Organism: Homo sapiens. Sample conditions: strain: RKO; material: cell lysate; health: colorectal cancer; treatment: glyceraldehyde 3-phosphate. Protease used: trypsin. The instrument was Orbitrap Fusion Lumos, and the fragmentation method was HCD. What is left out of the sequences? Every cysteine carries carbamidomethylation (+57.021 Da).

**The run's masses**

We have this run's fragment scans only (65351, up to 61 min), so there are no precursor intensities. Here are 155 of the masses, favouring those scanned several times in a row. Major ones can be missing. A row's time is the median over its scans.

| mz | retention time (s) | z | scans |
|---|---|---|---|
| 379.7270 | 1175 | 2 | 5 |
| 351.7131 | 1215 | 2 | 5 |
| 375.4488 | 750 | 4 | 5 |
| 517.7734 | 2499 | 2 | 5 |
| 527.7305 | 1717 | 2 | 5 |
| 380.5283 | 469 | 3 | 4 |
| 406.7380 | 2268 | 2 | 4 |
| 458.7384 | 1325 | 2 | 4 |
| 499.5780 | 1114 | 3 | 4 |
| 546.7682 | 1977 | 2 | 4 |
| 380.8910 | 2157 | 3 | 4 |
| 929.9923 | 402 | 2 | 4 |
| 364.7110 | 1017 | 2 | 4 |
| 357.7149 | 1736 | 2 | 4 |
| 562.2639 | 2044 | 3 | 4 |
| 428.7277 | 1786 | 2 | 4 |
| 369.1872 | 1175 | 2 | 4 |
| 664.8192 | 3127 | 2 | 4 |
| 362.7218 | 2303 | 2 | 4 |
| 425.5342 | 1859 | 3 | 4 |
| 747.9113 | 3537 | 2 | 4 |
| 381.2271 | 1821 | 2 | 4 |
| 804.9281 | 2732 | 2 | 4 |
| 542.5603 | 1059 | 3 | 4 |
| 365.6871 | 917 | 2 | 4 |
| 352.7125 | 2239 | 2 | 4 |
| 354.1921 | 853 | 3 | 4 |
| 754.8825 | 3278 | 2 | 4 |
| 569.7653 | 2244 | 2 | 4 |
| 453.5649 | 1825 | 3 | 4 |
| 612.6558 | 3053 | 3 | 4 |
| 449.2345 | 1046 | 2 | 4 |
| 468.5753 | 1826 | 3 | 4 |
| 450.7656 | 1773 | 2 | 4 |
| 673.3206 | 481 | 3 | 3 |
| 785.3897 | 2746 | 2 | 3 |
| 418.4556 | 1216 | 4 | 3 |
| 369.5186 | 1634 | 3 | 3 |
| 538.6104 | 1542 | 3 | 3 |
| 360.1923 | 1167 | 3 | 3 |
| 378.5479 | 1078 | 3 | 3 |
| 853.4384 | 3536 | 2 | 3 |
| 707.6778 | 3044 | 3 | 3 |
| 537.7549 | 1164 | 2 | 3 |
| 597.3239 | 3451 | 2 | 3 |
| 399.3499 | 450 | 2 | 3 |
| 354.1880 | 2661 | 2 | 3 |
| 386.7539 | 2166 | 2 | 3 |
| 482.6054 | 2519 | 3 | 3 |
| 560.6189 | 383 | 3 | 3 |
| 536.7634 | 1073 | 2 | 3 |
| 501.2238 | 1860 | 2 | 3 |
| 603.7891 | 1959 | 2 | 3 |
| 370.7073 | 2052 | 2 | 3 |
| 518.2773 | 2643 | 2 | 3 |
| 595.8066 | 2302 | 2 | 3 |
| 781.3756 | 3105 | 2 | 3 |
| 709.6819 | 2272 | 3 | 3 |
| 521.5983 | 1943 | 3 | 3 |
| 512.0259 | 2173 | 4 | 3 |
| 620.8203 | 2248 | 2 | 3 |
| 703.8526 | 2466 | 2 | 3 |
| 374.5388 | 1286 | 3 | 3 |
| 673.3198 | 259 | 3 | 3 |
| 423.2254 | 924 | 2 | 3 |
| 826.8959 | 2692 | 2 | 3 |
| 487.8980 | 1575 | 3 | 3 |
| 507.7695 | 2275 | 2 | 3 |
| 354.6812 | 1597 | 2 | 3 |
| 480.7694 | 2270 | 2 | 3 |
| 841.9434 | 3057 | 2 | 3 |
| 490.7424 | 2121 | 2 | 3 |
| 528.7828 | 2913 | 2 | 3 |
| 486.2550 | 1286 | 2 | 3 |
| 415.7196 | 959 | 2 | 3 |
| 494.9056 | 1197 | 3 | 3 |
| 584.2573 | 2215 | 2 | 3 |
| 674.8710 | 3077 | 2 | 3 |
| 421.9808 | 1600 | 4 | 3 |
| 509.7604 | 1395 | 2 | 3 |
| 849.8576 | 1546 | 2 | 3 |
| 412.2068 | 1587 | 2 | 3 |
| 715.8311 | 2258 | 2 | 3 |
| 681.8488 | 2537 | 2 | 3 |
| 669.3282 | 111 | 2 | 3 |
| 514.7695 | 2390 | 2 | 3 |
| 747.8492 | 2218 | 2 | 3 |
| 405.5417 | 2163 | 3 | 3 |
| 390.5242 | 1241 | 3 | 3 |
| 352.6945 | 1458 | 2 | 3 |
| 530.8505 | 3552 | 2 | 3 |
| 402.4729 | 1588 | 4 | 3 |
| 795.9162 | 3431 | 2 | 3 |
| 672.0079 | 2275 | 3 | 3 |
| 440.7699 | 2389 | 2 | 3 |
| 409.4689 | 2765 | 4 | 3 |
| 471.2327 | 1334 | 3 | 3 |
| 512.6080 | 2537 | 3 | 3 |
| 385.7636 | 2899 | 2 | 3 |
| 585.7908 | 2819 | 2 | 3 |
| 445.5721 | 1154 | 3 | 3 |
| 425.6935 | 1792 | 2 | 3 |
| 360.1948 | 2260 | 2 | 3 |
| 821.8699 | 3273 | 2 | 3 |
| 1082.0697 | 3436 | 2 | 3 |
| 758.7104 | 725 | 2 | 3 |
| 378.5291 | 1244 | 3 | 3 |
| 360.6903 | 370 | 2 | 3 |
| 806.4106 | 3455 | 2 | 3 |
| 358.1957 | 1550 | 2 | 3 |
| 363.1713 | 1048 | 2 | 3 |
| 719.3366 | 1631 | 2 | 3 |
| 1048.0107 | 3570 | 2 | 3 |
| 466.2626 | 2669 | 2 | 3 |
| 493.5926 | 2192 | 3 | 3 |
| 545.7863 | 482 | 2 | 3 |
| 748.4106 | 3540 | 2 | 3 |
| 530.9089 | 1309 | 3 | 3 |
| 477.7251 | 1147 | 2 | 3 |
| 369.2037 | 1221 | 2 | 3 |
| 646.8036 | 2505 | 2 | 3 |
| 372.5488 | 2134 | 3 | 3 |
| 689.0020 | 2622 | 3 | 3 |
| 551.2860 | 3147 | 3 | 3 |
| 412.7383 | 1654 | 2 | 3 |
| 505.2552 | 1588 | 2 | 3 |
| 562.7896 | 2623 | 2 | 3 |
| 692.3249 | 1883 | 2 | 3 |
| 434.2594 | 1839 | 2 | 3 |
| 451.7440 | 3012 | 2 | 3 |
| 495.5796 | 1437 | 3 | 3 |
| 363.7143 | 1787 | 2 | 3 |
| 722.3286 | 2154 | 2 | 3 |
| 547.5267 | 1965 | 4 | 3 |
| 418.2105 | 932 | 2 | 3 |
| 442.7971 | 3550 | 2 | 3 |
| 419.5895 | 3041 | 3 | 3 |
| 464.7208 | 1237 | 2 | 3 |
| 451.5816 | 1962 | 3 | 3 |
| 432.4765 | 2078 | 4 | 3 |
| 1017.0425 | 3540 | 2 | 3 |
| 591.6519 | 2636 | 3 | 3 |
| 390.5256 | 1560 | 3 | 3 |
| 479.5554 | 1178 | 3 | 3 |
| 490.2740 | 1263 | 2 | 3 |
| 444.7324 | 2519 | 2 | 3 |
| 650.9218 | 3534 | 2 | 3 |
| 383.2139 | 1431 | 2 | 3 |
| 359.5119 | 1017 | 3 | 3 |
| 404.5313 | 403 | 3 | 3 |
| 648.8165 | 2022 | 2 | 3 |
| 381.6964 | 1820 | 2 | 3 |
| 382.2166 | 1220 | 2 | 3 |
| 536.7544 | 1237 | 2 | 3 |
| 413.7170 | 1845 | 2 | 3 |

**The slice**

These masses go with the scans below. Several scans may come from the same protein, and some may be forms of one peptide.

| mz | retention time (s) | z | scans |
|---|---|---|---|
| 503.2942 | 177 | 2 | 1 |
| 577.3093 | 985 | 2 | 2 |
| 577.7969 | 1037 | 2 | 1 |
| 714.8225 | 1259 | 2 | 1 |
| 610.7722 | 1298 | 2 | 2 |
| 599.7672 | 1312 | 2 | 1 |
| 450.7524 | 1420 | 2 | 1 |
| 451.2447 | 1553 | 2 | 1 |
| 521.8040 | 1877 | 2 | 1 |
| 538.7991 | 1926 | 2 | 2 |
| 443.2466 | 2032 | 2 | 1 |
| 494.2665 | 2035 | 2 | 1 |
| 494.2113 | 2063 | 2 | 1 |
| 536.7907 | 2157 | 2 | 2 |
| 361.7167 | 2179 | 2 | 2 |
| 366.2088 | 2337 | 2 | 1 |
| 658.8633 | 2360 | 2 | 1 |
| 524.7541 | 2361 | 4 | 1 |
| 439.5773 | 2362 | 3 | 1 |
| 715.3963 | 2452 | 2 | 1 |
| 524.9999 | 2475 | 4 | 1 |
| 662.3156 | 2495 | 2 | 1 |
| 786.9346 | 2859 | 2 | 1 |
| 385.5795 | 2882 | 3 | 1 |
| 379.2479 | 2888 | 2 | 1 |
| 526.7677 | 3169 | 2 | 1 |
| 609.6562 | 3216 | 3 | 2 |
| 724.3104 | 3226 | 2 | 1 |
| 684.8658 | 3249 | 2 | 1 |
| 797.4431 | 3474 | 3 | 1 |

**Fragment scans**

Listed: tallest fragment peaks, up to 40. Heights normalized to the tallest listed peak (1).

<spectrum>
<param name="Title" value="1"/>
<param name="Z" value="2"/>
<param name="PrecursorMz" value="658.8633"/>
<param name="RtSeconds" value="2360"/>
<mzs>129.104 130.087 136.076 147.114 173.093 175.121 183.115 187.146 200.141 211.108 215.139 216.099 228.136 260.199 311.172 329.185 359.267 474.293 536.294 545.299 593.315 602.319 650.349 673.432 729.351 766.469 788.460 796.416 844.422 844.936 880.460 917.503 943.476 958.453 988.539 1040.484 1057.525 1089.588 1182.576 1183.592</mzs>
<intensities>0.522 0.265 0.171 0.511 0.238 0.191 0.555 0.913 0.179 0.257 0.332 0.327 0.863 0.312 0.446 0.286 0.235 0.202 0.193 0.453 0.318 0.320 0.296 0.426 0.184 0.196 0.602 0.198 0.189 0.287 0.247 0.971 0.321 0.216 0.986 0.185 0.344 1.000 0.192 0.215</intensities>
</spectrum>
Rank 1: LNTAEDAKDVIK
Confidence in the match: almost certain
Source protein: Ran GTPase-activating protein 1 (RANGAP1, P46060)
Identified fragments:
ion	m/z
y1-18	129.104
y1-17	130.087
y1	147.114
internal-TA	173.093
a2	200.141
b2-17	211.108
internal-NT	216.099
b2	228.136
y2	260.199
b3-18	311.172
b3	329.185
y3	359.267
y4	474.293
y10-18(2+)	536.294
y10(2+)	545.299
y11-18(2+)	593.315
y11(2+)	602.319
parent-17(2+)	650.349
y6	673.432
y7	788.460
y8	917.503
b9	958.453
y9	988.539
b10	1057.525
y10	1089.588

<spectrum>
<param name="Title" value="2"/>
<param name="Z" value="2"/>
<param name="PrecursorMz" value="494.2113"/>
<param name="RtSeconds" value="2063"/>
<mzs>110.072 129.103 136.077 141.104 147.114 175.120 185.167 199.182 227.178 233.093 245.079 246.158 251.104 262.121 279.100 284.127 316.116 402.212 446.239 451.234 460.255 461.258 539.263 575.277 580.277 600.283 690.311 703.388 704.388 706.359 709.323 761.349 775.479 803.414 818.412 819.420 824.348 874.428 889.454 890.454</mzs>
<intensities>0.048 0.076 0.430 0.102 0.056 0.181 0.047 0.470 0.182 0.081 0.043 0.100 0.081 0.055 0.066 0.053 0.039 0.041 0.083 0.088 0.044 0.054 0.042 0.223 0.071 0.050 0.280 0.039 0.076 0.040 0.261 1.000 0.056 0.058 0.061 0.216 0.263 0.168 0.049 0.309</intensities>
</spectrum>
Rank 1: YDEEFQ[+0.9840]R
Confidence in the match: almost certain
Source protein: Exportin-2 (CSE1L, P55060)
Identified fragments:
ion	m/z
imm(Y)	136.077
y1	175.120
a2	251.104
b2	279.100
y3	451.234
y4	580.277
y5	709.323
y6	824.348

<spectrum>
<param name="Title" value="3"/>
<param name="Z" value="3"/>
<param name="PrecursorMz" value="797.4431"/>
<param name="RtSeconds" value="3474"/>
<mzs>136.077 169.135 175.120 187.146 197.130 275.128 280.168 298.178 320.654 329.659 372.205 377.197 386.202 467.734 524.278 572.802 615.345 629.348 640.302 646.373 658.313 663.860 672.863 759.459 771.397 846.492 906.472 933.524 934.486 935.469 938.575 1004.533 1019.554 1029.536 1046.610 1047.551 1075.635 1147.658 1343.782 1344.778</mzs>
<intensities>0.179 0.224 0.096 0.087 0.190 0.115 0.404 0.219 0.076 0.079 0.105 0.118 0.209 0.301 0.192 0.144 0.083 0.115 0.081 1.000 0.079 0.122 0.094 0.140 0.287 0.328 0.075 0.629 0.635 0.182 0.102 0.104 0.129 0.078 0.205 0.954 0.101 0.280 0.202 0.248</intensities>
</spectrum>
Rank 1: HHGPQTLYLPVTLSSIPVFQR
Confidence in the match: almost certain
Source protein: Neutral alpha-glucosidase AB (GANAB, Q14697)
Identified fragments:
ion	m/z
imm(Y)	136.077
internal-PV-28	169.135
y1	175.120
internal-PV	197.130
b2	275.128
internal-PVT-18	280.168
internal-PVT	298.178
b6-18(2+)	320.654
b6(2+)	329.659
b7-18(2+)	377.197
b7(2+)	386.202
b8(2+)	467.734
b9(2+)	524.278
b10(2+)	572.802
y5-17	629.348
b6-18	640.302
y5	646.373
b6	658.313
b12-18(2+)	663.860
b12(2+)	672.863
y6	759.459
b7	771.397
y7	846.492
y8	933.524
a9	1019.554
b9-18	1029.536
y9	1046.610
b9	1047.551
y10	1147.658
y12	1343.782
y12 iso1	1344.778

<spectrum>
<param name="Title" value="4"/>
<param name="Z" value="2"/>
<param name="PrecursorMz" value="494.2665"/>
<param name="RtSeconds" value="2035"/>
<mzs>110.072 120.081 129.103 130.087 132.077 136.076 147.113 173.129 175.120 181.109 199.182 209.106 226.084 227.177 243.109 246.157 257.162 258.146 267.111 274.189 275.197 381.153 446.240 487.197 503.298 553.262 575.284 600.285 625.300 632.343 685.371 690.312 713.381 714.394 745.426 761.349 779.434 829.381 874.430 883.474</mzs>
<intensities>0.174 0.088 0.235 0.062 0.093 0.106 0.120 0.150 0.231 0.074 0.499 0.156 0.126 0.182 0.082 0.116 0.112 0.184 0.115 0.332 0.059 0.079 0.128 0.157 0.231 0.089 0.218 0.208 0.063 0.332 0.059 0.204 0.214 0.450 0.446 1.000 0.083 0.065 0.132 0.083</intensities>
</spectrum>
Rank 1: LLADQ[+0.9840]AEAR
Confidence in the match: almost certain
Source protein: Large ribosomal subunit protein eL19 (RPL19, P84098)
Identified fragments:
ion	m/z
y1	175.120
a2	199.182
b2	227.177
y2	246.157
y4	446.240
y5	575.284
y6	690.312
y7	761.349
y8	874.430

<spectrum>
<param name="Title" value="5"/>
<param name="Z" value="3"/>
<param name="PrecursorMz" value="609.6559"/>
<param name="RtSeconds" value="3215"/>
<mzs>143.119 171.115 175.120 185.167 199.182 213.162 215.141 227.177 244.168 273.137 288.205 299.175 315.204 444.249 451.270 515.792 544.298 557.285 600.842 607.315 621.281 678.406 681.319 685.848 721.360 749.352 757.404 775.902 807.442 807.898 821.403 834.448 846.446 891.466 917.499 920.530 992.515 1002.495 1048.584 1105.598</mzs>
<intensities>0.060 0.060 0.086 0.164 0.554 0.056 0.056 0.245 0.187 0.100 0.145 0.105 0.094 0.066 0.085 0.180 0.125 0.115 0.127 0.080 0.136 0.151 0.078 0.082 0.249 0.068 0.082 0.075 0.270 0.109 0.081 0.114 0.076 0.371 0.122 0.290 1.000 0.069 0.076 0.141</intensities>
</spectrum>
Rank 1: FLNESYKHEQVYIR picked at isotope +1
Confidence in the match: more likely than not
Identified fragments:
ion	m/z
y1	175.120
y2	288.205
y3	451.270
y6	807.442

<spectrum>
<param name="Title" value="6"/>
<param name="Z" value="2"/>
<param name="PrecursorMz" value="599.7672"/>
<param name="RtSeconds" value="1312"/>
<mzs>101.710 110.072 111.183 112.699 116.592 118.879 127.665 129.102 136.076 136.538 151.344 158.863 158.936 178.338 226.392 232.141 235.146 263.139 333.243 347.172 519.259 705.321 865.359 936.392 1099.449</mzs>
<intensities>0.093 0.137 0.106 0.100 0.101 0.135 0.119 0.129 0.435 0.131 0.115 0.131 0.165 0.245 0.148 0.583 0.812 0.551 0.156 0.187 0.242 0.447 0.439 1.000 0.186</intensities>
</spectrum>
Rank 1: VYACGEATN[+0.9840]GR
Confidence in the match: almost certain
Source protein: E3 ubiquitin-protein ligase HERC2 (HERC2, O95714)
Identified fragments:
ion	m/z
imm(Y)	136.076
y2	232.141
a2	235.146
b2	263.139
y3	347.172
y5	519.259
y7	705.321
y8	865.359
y9	936.392
y10	1099.449

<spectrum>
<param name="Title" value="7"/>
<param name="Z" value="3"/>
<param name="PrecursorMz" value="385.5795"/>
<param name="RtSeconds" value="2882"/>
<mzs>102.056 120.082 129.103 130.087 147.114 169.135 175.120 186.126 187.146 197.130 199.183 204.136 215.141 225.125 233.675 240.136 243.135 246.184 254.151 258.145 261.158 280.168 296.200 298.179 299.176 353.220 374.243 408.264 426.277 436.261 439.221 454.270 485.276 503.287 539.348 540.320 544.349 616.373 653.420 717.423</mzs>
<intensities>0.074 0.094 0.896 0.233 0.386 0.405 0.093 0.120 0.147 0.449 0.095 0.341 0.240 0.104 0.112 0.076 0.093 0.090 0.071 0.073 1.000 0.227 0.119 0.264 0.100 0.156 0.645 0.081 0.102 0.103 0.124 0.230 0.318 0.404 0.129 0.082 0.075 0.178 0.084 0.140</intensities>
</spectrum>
Rank 1: TPIKVELVAGK
Confidence in the match: highly likely
Identified fragments:
ion	m/z
imm(E)	102.056
y1-18	129.103
y1-17	130.087
y1	147.114
y2-18	186.126
y2	204.136
y3-17	258.145
y4	374.243
y6	616.373

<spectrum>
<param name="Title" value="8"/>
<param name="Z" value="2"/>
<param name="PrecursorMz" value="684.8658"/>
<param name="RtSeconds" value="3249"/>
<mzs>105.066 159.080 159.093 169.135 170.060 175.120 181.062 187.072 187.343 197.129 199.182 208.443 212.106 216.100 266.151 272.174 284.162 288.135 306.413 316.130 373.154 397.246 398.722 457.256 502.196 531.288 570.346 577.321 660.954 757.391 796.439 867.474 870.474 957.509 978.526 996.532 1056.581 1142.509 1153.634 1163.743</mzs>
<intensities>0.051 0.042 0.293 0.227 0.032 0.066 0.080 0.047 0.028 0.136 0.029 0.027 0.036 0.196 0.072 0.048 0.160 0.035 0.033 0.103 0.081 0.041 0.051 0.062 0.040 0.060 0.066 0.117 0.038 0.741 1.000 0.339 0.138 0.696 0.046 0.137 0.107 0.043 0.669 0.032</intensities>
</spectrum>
Rank 1: SQPVSLPEELNR
Confidence in the match: almost certain
Source protein: RNA polymerase-associated protein RTF1 homolog (RTF1, Q92541)
Identified fragments:
ion	m/z
internal-PV-28	169.135
y1	175.120
internal-PV	197.129
b2	216.100
internal-PVS-18	266.151
internal-PVS	284.162
internal-PVSL	397.246
y4	531.288
y10(2+)	577.321
y6	757.391
y7	870.474
y8	957.509
y9	1056.581
y10	1153.634

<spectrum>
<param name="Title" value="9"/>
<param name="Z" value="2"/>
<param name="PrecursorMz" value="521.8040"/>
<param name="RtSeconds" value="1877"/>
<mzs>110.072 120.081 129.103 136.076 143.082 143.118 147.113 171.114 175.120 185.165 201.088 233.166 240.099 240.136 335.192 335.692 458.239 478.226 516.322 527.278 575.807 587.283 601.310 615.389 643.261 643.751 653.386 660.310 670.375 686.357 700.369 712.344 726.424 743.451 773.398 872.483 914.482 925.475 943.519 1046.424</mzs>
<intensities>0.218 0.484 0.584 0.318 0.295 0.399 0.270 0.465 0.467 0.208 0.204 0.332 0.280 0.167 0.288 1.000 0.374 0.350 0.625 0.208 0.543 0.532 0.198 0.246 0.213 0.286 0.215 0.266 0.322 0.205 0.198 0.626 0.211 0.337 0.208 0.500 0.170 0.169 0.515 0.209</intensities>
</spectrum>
Rank 1: VAEQVLQQK
Confidence in the match: almost certain
Source protein: Interferon-induced 35 kDa protein (IFI35, P80217)
Identified fragments:
ion	m/z
y1-18	129.103
a2	143.118
y1	147.113
b2	171.114
y4	516.322
b5	527.278
y5	615.389
y6-17	726.424
y6	743.451
y7	872.483
y8	943.519

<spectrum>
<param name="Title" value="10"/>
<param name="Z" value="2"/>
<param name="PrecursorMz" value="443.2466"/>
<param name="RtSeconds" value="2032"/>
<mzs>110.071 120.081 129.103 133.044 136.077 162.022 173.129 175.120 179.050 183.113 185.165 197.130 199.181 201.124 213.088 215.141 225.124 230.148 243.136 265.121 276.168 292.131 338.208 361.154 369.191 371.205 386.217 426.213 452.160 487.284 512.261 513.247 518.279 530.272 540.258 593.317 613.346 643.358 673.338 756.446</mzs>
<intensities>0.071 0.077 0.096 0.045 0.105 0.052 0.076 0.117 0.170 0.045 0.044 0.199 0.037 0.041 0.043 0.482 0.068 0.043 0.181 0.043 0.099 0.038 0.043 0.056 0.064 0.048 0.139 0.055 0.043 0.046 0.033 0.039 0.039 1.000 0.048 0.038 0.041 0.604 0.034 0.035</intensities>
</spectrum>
Rank 1: ELLSGPNR
Confidence in the match: highly likely
Source protein: Phosphoglucomutase-1 (PGM1, P36871)
Identified fragments:
ion	m/z
internal-LS-28	173.129
y1	175.120
internal-LS-18	183.113
internal-LS	201.124
a2	215.141
b2-18	225.124
b2	243.136
b3-18	338.208
y3-17	369.191
y3	386.217
y4-17	426.213
y5-18	512.261
y5-17	513.247
y5	530.272
y6	643.358
y7	756.446

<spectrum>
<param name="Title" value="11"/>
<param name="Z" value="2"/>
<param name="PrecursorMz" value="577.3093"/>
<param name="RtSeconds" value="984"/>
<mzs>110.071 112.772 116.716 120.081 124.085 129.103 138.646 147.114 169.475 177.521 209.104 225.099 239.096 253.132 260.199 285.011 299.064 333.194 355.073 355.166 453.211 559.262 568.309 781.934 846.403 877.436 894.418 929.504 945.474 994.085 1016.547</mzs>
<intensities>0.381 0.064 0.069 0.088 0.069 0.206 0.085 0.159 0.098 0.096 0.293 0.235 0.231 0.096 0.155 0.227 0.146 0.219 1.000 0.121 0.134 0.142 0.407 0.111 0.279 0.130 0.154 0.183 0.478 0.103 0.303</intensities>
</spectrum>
Rank 1: HSEVQQANLK
Confidence in the match: almost certain
Source protein: Coatomer subunit beta' (COPB2, P35606)
Identified fragments:
ion	m/z
imm(H)	110.071
y1-18	129.103
y1	147.114
b2	225.099
y2	260.199
b6(2+)	355.166
b4	453.211
parent-18(2+)	568.309
b8	894.418
y8	929.504
y9	1016.547

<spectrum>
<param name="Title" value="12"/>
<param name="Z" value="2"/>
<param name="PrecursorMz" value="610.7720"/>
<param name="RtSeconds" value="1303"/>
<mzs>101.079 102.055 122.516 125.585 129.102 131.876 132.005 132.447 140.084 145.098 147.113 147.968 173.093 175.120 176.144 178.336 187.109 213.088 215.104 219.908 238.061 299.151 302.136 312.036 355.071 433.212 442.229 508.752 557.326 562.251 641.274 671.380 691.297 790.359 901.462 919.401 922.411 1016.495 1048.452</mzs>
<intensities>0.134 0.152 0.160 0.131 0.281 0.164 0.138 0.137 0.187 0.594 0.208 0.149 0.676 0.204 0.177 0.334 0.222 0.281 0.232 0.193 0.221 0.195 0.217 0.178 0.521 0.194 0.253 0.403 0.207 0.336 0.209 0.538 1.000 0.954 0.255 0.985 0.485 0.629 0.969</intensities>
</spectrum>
Rank 1: TAEEVEEEER
Confidence in the match: almost certain
Source protein: Ribosome biogenesis protein BRX1 homolog (BRIX1, Q8TDN6)
Identified fragments:
ion	m/z
imm(E)	102.055
a2	145.098
b2	173.093
y1	175.120
b3	302.136
y3	433.212
y4	562.251
b6-18	641.274
y5	691.297
y6	790.359
y7	919.401
y8	1048.452

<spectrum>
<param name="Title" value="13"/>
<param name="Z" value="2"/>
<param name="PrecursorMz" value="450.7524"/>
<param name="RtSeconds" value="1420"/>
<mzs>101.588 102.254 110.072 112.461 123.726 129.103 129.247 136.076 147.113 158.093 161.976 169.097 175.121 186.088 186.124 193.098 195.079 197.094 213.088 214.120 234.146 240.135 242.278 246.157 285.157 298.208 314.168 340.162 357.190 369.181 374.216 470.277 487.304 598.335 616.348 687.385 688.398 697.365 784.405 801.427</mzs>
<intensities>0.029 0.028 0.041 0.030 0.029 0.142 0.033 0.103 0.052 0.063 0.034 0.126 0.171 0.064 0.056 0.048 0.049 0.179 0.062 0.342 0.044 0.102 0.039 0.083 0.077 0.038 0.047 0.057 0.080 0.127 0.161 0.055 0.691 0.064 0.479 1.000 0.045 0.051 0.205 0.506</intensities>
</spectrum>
Rank 1: VNAELQAR
Confidence in the match: almost certain
Source protein: Apoptosis-inducing factor 1, mitochondrial (AIFM1, O95831)
Identified fragments:
ion	m/z
y1-17	158.093
y1	175.121
internal-NA	186.088
a2	186.124
b2-17	197.094
b2	214.120
y2	246.157
b3	285.157
y3-17	357.190
y3	374.216
y4-17	470.277
y4	487.304
y5-18	598.335
y5	616.348
y6	687.385
y7-17	784.405
y7	801.427

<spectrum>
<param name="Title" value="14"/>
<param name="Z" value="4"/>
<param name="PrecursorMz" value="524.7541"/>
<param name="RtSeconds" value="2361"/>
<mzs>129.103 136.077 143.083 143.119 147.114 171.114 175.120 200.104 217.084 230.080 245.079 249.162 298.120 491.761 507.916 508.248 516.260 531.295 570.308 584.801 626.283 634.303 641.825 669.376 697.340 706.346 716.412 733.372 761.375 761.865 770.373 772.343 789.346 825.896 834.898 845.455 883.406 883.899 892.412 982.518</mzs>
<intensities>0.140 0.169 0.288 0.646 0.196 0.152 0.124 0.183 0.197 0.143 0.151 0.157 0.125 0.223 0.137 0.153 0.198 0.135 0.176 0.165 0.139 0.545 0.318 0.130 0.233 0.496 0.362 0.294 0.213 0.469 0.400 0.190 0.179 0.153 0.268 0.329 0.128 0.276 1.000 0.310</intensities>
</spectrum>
Rank 1: AAGIDEQENWHEGKENIR
Confidence in the match: almost certain
Source protein: Cytosol aminopeptidase (LAP3, P28838)
Identified fragments:
ion	m/z
b2	143.083
internal-GI-28	143.119
internal-GI	171.114
y1	175.120
b3	200.104
internal-DE-28	217.084
internal-DE	245.079
y8(2+)	491.761
y4	531.295
y9(2+)	584.801
b11(2+)	626.283
y10(2+)	641.825
y11-18(2+)	697.340
y11(2+)	706.346
y6	716.412
y12-18(2+)	761.375
y12-17(2+)	761.865
y12(2+)	770.373
y13-18(2+)	825.896
y13(2+)	834.898
y7	845.455
y14-18(2+)	883.406
y14-17(2+)	883.899
y14(2+)	892.412
y8	982.518

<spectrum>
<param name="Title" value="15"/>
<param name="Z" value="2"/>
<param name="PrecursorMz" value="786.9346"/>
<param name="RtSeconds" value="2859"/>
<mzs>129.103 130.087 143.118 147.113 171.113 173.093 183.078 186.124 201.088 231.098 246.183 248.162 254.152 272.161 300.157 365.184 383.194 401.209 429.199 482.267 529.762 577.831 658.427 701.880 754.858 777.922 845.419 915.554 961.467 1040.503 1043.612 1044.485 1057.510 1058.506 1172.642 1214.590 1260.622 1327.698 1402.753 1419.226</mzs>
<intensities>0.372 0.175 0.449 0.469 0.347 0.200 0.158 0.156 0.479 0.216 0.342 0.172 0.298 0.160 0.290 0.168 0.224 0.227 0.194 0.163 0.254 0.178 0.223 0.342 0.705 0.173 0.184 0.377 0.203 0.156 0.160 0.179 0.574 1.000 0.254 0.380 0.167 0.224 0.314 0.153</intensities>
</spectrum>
Rank 1: GITEQ[+0.9840]QKEGLEIVK
Confidence in the match: almost certain
Source protein: X-ray repair cross-complementing protein 5 (XRCC5, P13010)
Identified fragments:
ion	m/z
y1-18	129.103
y1-17	130.087
a2	143.118
y1	147.113
b2	171.113
internal-TE	231.098
y2	246.183
b3-18	254.152
b3	272.161
internal-EGL	300.157
b4-18	383.194
b4	401.209
internal-EGLE	429.199
y10-18(2+)	577.831
y12(2+)	701.880
parent-18(2+)	777.922
y8	915.554
y9	1043.612
y10	1172.642
b11	1214.590
b12	1327.698
y12	1402.753

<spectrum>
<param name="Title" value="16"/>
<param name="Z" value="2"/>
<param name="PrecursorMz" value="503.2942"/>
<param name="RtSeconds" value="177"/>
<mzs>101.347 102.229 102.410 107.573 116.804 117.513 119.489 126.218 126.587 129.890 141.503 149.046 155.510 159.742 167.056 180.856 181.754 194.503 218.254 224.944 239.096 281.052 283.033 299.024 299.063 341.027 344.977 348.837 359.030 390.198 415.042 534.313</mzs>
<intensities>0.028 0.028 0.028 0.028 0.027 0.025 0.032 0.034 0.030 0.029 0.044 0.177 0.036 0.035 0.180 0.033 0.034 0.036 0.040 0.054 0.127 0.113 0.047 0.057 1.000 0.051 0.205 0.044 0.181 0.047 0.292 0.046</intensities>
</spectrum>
Rank 1: no peptide assigned

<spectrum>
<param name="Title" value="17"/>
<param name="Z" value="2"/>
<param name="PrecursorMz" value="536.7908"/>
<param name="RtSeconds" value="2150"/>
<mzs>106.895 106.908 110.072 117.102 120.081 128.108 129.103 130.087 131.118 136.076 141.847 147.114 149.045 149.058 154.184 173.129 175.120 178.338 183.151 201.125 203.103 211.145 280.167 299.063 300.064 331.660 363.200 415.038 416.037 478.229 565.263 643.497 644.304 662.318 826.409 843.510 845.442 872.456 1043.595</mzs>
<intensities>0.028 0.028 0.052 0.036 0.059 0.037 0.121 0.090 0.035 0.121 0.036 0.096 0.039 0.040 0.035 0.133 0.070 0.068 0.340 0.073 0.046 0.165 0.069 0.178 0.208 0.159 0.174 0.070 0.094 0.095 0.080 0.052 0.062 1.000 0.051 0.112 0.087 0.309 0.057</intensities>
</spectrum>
Rank 1: VTPIPSDSTR
Confidence in the match: almost certain
Source protein: Small ribosomal subunit protein uS11 (RPS14, P62263)
Identified fragments:
ion	m/z
a2	173.129
y1	175.120
internal-PI-28	183.151
b2	201.125
internal-PI	211.145
b3-18	280.167
y6(2+)	331.660
y3	363.200
y4	478.229
y5	565.263
y6-18	644.304
y6	662.318
y8	872.456

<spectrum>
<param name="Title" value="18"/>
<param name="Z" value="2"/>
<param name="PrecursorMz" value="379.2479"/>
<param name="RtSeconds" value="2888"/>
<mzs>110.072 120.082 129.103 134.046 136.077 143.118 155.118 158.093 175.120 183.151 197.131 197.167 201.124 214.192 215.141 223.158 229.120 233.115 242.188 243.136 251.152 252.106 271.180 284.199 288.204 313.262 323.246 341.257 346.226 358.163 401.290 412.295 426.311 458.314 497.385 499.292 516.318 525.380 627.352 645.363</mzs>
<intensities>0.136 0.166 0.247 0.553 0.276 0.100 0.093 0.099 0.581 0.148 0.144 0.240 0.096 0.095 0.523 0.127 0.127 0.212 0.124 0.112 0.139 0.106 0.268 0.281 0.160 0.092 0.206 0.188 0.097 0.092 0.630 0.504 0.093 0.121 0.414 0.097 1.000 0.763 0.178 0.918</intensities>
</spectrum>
Rank 1: KLVAIVD
Confidence in the match: highly likely
Source protein: Neutral alpha-glucosidase AB (GANAB, Q14697) (or a close relative)
Identified fragments:
ion	m/z
y1	134.046
a2	214.192
y2	233.115
b2	242.188
internal-LVA	284.199
a3	313.262
b3-18	323.246
b3	341.257
b4	412.295
a5	497.385
b5	525.380

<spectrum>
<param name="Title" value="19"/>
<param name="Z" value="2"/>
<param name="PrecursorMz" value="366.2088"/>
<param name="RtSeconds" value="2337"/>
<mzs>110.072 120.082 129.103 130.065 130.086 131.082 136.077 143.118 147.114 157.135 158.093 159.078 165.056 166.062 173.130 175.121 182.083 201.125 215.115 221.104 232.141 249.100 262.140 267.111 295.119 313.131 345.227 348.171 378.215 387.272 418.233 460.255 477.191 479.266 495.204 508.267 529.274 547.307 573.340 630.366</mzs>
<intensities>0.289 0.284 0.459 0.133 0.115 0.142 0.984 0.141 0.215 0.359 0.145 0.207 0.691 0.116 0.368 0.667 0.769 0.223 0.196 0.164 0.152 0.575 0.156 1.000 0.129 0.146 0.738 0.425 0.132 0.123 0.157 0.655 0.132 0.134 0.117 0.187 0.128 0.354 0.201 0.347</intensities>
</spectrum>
Rank 1: TGLDIGR
Confidence in the match: almost certain
Source protein: Mitochondrial transcription rescue factor 1 (MTRES1, Q9P0P8)
Identified fragments:
ion	m/z
a2	131.082
y1-17	158.093
b2	159.078
y1	175.121
y2-17	215.115
y2	232.141
y3	345.227
y4	460.255
y5	573.340
y6	630.366

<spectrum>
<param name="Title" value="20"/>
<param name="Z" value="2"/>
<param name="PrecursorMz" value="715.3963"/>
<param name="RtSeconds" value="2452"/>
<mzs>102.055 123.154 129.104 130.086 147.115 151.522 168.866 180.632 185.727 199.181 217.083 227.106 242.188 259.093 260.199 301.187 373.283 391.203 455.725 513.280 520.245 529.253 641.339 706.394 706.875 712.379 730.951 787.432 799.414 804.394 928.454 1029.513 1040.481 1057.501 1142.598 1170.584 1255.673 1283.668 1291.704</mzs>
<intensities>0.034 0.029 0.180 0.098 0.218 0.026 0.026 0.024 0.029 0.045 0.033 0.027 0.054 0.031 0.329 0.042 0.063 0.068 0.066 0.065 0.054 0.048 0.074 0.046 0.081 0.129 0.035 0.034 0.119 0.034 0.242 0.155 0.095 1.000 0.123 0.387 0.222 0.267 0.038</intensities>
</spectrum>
Rank 1: RLNEQASEEILK
Confidence in the match: almost certain
Source protein: Protein SET (SET, Q01105)
Identified fragments:
ion	m/z
imm(E)	102.055
y1-18	129.104
y1-17	130.086
y1	147.115
internal-SE	217.083
y2-18	242.188
internal-EE	259.093
y2	260.199
y3	373.283
b7-18(2+)	391.203
b8-18(2+)	455.725
b4	513.280
b9-18(2+)	520.245
b9(2+)	529.253
b5	641.339
parent-18(2+)	706.394
parent-17(2+)	706.875
b6	712.379
b7	799.414
b8	928.454
y9-17	1029.513
b9-17	1040.481
b9	1057.501
b10	1170.584
y11-18	1255.673
b11	1283.668

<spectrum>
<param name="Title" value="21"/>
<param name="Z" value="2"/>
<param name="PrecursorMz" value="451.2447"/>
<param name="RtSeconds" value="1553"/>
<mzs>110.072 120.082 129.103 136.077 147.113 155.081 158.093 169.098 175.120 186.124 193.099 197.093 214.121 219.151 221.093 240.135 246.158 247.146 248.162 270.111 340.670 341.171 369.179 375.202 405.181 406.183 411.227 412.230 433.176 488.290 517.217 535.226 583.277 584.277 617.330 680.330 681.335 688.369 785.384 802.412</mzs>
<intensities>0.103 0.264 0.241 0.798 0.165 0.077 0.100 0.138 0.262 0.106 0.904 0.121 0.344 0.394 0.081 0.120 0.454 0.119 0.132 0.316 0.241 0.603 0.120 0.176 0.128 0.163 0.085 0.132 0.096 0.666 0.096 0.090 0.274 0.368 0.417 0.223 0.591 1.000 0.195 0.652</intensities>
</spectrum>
Compared with scan 13, the neutral mass is about 0.98 Da heavier. The peaks in common include that scan's b2, y1 and y2. Shifted by that mass: scan 13's y3 to 375.202, y4 to 488.290, y5 to 617.330, y6 to 688.369, y7 to 802.412.
Rank 1: VNAELQ[+0.9840]AR
Confidence in the match: almost certain
Source protein: Apoptosis-inducing factor 1, mitochondrial (AIFM1, O95831)
Identified fragments:
ion	m/z
y1-17	158.093
y1	175.120
a2	186.124
b2-17	197.093
b2	214.121
y2	246.158
y3	375.202
y4	488.290
y5	617.330
y6	688.369
y7-17	785.384
y7	802.412

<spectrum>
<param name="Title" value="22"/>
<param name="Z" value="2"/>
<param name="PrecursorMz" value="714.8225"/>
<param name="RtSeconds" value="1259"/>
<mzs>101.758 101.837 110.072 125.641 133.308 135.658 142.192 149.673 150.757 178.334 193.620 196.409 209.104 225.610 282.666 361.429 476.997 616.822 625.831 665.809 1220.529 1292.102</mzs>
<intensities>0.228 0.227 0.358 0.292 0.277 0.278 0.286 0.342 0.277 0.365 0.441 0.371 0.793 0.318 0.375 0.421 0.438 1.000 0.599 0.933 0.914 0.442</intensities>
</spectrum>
Rank 1: HATAEEVEEEER
Confidence in the match: about even
Source protein: Ribosome biogenesis protein BRX1 homolog (BRIX1, Q8TDN6), if the peptide is right
Identified fragments:
ion	m/z
imm(H)	110.072
b2	209.104
y10	1220.529

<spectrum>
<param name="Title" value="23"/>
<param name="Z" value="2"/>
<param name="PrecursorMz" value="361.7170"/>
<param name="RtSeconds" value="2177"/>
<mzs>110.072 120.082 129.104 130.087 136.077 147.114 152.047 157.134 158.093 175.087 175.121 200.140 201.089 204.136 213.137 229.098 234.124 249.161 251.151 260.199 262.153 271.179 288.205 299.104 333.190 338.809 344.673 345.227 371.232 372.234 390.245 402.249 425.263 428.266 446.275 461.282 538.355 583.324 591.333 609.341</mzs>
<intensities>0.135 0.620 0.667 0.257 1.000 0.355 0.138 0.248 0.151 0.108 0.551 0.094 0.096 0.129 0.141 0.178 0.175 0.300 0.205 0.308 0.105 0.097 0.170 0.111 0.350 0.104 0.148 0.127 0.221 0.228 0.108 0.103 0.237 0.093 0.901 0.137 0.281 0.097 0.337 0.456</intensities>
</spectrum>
Rank 1: unidentified

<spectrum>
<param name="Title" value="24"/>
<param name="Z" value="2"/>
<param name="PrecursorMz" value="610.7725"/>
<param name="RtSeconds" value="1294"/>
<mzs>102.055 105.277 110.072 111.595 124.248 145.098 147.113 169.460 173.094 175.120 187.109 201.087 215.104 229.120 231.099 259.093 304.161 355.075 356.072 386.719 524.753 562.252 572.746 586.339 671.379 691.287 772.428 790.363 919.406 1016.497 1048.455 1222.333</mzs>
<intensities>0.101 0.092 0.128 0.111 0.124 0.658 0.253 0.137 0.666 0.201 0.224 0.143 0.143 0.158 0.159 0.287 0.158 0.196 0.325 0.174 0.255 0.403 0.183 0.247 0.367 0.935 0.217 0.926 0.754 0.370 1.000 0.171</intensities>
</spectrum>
The same precursor as scan 12 and at about the same time. The peaks in common include that scan's b2, y1, y4, y5, y6, y7 and y8.
Rank 1: TAEEVEEEER
Confidence in the match: almost certain
Source protein: Ribosome biogenesis protein BRX1 homolog (BRIX1, Q8TDN6)
Identified fragments:
ion	m/z
imm(E)	102.055
a2	145.098
b2	173.094
y1	175.120
internal-AE	201.087
internal-EV	229.120
internal-EE-28	231.099
internal-EE	259.093
y2	304.161
y4	562.252
y5	691.287
y6	790.363
y7	919.406
y8	1048.455

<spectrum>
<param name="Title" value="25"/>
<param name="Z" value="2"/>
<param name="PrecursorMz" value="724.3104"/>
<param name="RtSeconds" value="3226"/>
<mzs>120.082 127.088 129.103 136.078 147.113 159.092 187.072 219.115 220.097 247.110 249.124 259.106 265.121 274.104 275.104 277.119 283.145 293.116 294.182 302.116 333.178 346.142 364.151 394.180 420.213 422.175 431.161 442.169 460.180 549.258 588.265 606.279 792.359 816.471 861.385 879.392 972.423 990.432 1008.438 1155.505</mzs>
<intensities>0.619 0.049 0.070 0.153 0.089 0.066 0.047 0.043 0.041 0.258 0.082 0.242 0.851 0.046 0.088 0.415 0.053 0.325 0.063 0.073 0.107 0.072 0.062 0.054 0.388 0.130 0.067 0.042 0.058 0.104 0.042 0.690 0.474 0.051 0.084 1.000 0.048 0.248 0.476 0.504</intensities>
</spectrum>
Rank 1: EYFESWGESGEK
Confidence in the match: almost certain
Source protein: Lanosterol 14-alpha demethylase (CYP51A1, Q16850)
Identified fragments:
ion	m/z
imm(F)	120.082
y1-18	129.103
imm(Y)	136.078
y1	147.113
imm(W)	159.092
internal-GE	187.072
internal-FE-28	249.124
a2	265.121
internal-GES	274.104
b2-18	275.104
internal-FE	277.119
b2	293.116
y3	333.178
internal-FES-18	346.142
internal-FES	364.151
y4	420.213
b3-18	422.175
y5	549.258
y6-18	588.265
y6	606.279
y7	792.359
y8-18	861.385
y8	879.392
y9-18	990.432
y9	1008.438
y10	1155.505

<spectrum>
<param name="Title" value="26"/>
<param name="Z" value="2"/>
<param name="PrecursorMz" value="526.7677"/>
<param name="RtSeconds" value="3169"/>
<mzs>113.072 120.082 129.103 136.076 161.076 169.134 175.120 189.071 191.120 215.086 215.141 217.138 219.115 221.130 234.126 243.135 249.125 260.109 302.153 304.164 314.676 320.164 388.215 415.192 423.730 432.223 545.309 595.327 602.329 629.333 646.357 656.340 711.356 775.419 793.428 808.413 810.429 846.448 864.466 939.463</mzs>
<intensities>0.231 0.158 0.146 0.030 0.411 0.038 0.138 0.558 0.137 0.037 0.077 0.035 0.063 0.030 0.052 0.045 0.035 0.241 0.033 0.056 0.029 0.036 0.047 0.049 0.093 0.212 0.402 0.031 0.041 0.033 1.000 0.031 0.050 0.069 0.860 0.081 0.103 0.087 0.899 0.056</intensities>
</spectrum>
Rank 1: GMAFTLQER
Confidence in the match: almost certain
Source protein: NAD-dependent malic enzyme, mitochondrial (ME2, P23368)
Identified fragments:
ion	m/z
imm(F)	120.082
a2	161.076
y1	175.120
b2	189.071
internal-AF-28	191.120
internal-TL	215.141
internal-AF	219.115
internal-FT-28	221.130
internal-FT	249.125
b3	260.109
internal-AFT-18	302.153
y2	304.164
y5-18(2+)	314.676
internal-AFT	320.164
y6-18(2+)	388.215
y7-18(2+)	423.730
y3	432.223
y4	545.309
y5-17	629.333
y5	646.357
y6-18	775.419
y6	793.428
y7-18	846.448
y7	864.466

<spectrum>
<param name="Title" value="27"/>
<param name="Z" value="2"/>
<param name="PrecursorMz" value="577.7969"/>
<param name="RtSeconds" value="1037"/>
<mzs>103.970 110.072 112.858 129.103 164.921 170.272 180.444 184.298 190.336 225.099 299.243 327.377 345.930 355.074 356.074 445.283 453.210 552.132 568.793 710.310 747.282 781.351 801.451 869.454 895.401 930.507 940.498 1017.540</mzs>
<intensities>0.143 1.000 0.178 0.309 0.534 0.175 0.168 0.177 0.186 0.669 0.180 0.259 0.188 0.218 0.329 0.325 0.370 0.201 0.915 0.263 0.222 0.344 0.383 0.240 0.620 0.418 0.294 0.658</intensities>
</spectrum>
Against scan 11, the neutral mass is about 0.98 Da heavier. The peaks in common include that scan's b2 and b4. Moved by the same mass: that scan's b8 to 895.401, y9 to 1017.540.
Rank 1: HSEVQQ[+0.9840]ANLK
Confidence in the match: about even
Alternative assignments: HSEVQ[+0.9840]QANLK [about even]
The doubt is over which residue is modified.
Source protein: Coatomer subunit beta' (COPB2, P35606)
Identified fragments (first sequence):
ion	m/z
imm(H)	110.072
y1-18	129.103
b2	225.099
y4	445.283
b4	453.210
parent-18(2+)	568.793
b6	710.310
b7	781.351
y7	801.451
b8	895.401
y8	930.507
y9	1017.540

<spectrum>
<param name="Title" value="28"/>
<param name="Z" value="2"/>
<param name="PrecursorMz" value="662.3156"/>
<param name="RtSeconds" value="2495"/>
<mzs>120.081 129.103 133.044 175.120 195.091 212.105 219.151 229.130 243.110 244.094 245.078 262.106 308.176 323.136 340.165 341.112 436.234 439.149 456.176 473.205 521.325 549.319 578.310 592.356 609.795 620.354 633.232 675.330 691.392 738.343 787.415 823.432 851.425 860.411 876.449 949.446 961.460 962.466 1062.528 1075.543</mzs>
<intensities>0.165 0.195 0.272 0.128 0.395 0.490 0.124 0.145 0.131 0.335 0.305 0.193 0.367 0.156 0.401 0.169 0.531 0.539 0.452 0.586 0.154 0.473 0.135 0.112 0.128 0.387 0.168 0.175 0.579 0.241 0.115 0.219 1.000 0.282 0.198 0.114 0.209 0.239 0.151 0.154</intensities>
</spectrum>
Rank 1: GHLQIAACPNQD
Confidence in the match: almost certain
Source protein: Superoxide dismutase [Mn], mitochondrial (SOD2, P04179)
Identified fragments:
ion	m/z
imm(C(cam))	133.044
b2	195.091
internal-PN	212.105
internal-NQ	243.110
y2-18	244.094
y2-17	245.078
y2	262.106
b3	308.176
internal-PNQ	340.165
b4	436.234
y4-17	456.176
y4	473.205
a5	521.325
b5	549.319
b6	620.354
y5	633.232
b7	691.392
a8	823.432
b8	851.425
b10	1062.528

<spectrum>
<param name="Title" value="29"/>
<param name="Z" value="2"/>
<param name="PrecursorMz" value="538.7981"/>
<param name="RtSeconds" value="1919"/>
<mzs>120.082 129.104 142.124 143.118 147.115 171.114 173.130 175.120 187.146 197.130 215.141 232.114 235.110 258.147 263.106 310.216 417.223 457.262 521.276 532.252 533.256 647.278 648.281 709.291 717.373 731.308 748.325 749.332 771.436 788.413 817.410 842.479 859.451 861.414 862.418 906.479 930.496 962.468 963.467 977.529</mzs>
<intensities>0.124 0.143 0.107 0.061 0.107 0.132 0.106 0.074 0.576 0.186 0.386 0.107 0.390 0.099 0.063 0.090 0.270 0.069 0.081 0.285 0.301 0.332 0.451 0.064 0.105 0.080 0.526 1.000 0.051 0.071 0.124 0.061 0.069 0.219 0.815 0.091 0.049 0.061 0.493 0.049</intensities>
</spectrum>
Rank 1: no reliable match

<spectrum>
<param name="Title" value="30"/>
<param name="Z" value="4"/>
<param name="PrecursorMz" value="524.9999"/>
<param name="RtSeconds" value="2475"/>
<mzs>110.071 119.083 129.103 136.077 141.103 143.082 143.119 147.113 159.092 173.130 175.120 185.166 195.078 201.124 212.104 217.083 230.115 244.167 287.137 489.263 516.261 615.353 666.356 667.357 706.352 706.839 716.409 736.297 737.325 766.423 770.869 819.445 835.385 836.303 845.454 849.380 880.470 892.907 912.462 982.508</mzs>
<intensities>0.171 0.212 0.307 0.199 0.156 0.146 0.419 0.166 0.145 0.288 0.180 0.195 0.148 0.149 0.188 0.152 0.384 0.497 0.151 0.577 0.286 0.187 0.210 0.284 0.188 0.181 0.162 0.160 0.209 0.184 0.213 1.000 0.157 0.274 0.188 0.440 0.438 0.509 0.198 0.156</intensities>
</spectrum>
Against scan 14, the neutral mass is about 0.98 Da heavier. The peaks in common include scan 14's b2, y1, y6, y7 and y8. Shifted by that mass, divided by the ion's charge: that scan's y11(2+) to 706.839, y12(2+) to 770.869, y13(2+) to 835.385, y14(2+) to 892.907.
Rank 1: AAGIDEQEN[+0.9840]WHEGKENIR
Confidence in the match: about even
Alternative assignments: AAGIDEQ[+0.9840]ENWHEGKENIR [about even]
The doubt is over which residue is modified.
Source protein: Cytosol aminopeptidase (LAP3, P28838)
Identified fragments (first sequence):
ion	m/z
imm(H)	110.071
b2	143.082
imm(W)	159.092
y1	175.120
y11(2+)	706.839
y6	716.409
y12(2+)	770.869
y13(2+)	835.385
y7	845.454
y14(2+)	892.907
y8	982.508

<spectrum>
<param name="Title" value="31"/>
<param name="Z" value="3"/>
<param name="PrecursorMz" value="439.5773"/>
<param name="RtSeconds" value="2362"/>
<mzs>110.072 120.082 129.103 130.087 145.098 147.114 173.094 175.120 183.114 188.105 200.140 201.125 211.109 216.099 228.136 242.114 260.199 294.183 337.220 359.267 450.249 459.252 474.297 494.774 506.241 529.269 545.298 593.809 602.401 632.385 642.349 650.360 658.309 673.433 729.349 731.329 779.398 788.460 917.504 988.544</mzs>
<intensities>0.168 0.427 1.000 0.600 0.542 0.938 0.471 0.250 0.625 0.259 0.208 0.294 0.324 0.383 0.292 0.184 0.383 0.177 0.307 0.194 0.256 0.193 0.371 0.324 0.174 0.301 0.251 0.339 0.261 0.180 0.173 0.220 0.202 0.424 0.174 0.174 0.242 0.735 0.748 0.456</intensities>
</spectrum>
The same neutral mass as scan 1, at another charge and at about the same time. Shared peaks include scan 1's y2, y3, y4, y6, y7, y8, y9 and y10(2+).
Rank 1: LNTAEDAKDVIK
Confidence in the match: almost certain
Source protein: Ran GTPase-activating protein 1 (RANGAP1, P46060)
Identified fragments:
ion	m/z
y1-18	129.103
y1-17	130.087
internal-TA-28	145.098
y1	147.114
internal-TA	173.094
internal-NT-28	188.105
a2	200.140
b2-17	211.109
internal-NT	216.099
b2	228.136
y2	260.199
y6(2+)	337.220
y3	359.267
y8-18(2+)	450.249
y8(2+)	459.252
y4	474.297
y9(2+)	494.774
b5	529.269
y10(2+)	545.298
y11-17(2+)	593.809
y5	602.401
y6	673.433
y7	788.460
y8	917.504
y9	988.544

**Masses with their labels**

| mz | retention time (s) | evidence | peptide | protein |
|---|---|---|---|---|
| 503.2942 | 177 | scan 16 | unlabelled | - |
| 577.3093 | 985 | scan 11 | HSEVQQANLK | COPB2 |
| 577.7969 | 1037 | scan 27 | HSEVQQ[+0.9840]ANLK (site uncertain) | COPB2 |
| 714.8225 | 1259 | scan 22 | HATAEEVEEEER (uncertain) | BRIX1, if the peptide is right |
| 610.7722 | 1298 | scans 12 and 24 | TAEEVEEEER | BRIX1 |
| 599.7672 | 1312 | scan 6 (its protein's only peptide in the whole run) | VYACGEATN[+0.9840]GR | HERC2 (rests on one peptide) |
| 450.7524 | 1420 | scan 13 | VNAELQAR | AIFM1 |
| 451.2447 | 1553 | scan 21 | VNAELQ[+0.9840]AR | AIFM1 |
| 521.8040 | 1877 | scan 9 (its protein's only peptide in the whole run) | VAEQVLQQK | IFI35 (rests on one peptide) |
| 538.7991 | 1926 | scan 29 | unlabelled | - |
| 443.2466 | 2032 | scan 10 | ELLSGPNR | PGM1 |
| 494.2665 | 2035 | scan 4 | LLADQ[+0.9840]AEAR | RPL19 |
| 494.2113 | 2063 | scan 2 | YDEEFQ[+0.9840]R | CSE1L |
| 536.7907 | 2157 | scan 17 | VTPIPSDSTR | RPS14 |
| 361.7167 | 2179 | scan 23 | unlabelled | - |
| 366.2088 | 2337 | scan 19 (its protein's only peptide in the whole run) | TGLDIGR | MTRES1 (rests on one peptide) |
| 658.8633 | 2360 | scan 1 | LNTAEDAKDVIK | RANGAP1 |
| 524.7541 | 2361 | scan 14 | AAGIDEQENWHEGKENIR | LAP3 |
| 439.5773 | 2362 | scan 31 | LNTAEDAKDVIK | RANGAP1 |
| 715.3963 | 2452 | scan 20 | RLNEQASEEILK | SET |
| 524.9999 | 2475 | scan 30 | AAGIDEQEN[+0.9840]WHEGKENIR (site uncertain) | LAP3 |
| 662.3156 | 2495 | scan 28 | GHLQIAACPNQD | SOD2 |
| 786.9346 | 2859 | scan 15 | GITEQ[+0.9840]QKEGLEIVK | XRCC5 |
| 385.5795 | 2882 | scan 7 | TPIKVELVAGK | - |
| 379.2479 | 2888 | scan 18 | KLVAIVD | GANAB (or a close relative) |
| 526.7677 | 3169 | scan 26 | GMAFTLQER | ME2 |
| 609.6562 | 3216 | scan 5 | FLNESYKHEQVYIR picked at isotope +1 (uncertain) | - |
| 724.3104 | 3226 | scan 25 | EYFESWGESGEK | CYP51A1 |
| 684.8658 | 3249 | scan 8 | SQPVSLPEELNR | RTF1 |
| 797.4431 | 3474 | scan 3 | HHGPQTLYLPVTLSSIPVFQR | GANAB |

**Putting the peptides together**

- Scans 3 and 18: 2 peptides of Neutral alpha-glucosidase AB (GANAB, Q14697). These scans cover residues 462-468 and 785-805 of its 944 residues. 1 of the peptides could also come from a close relative.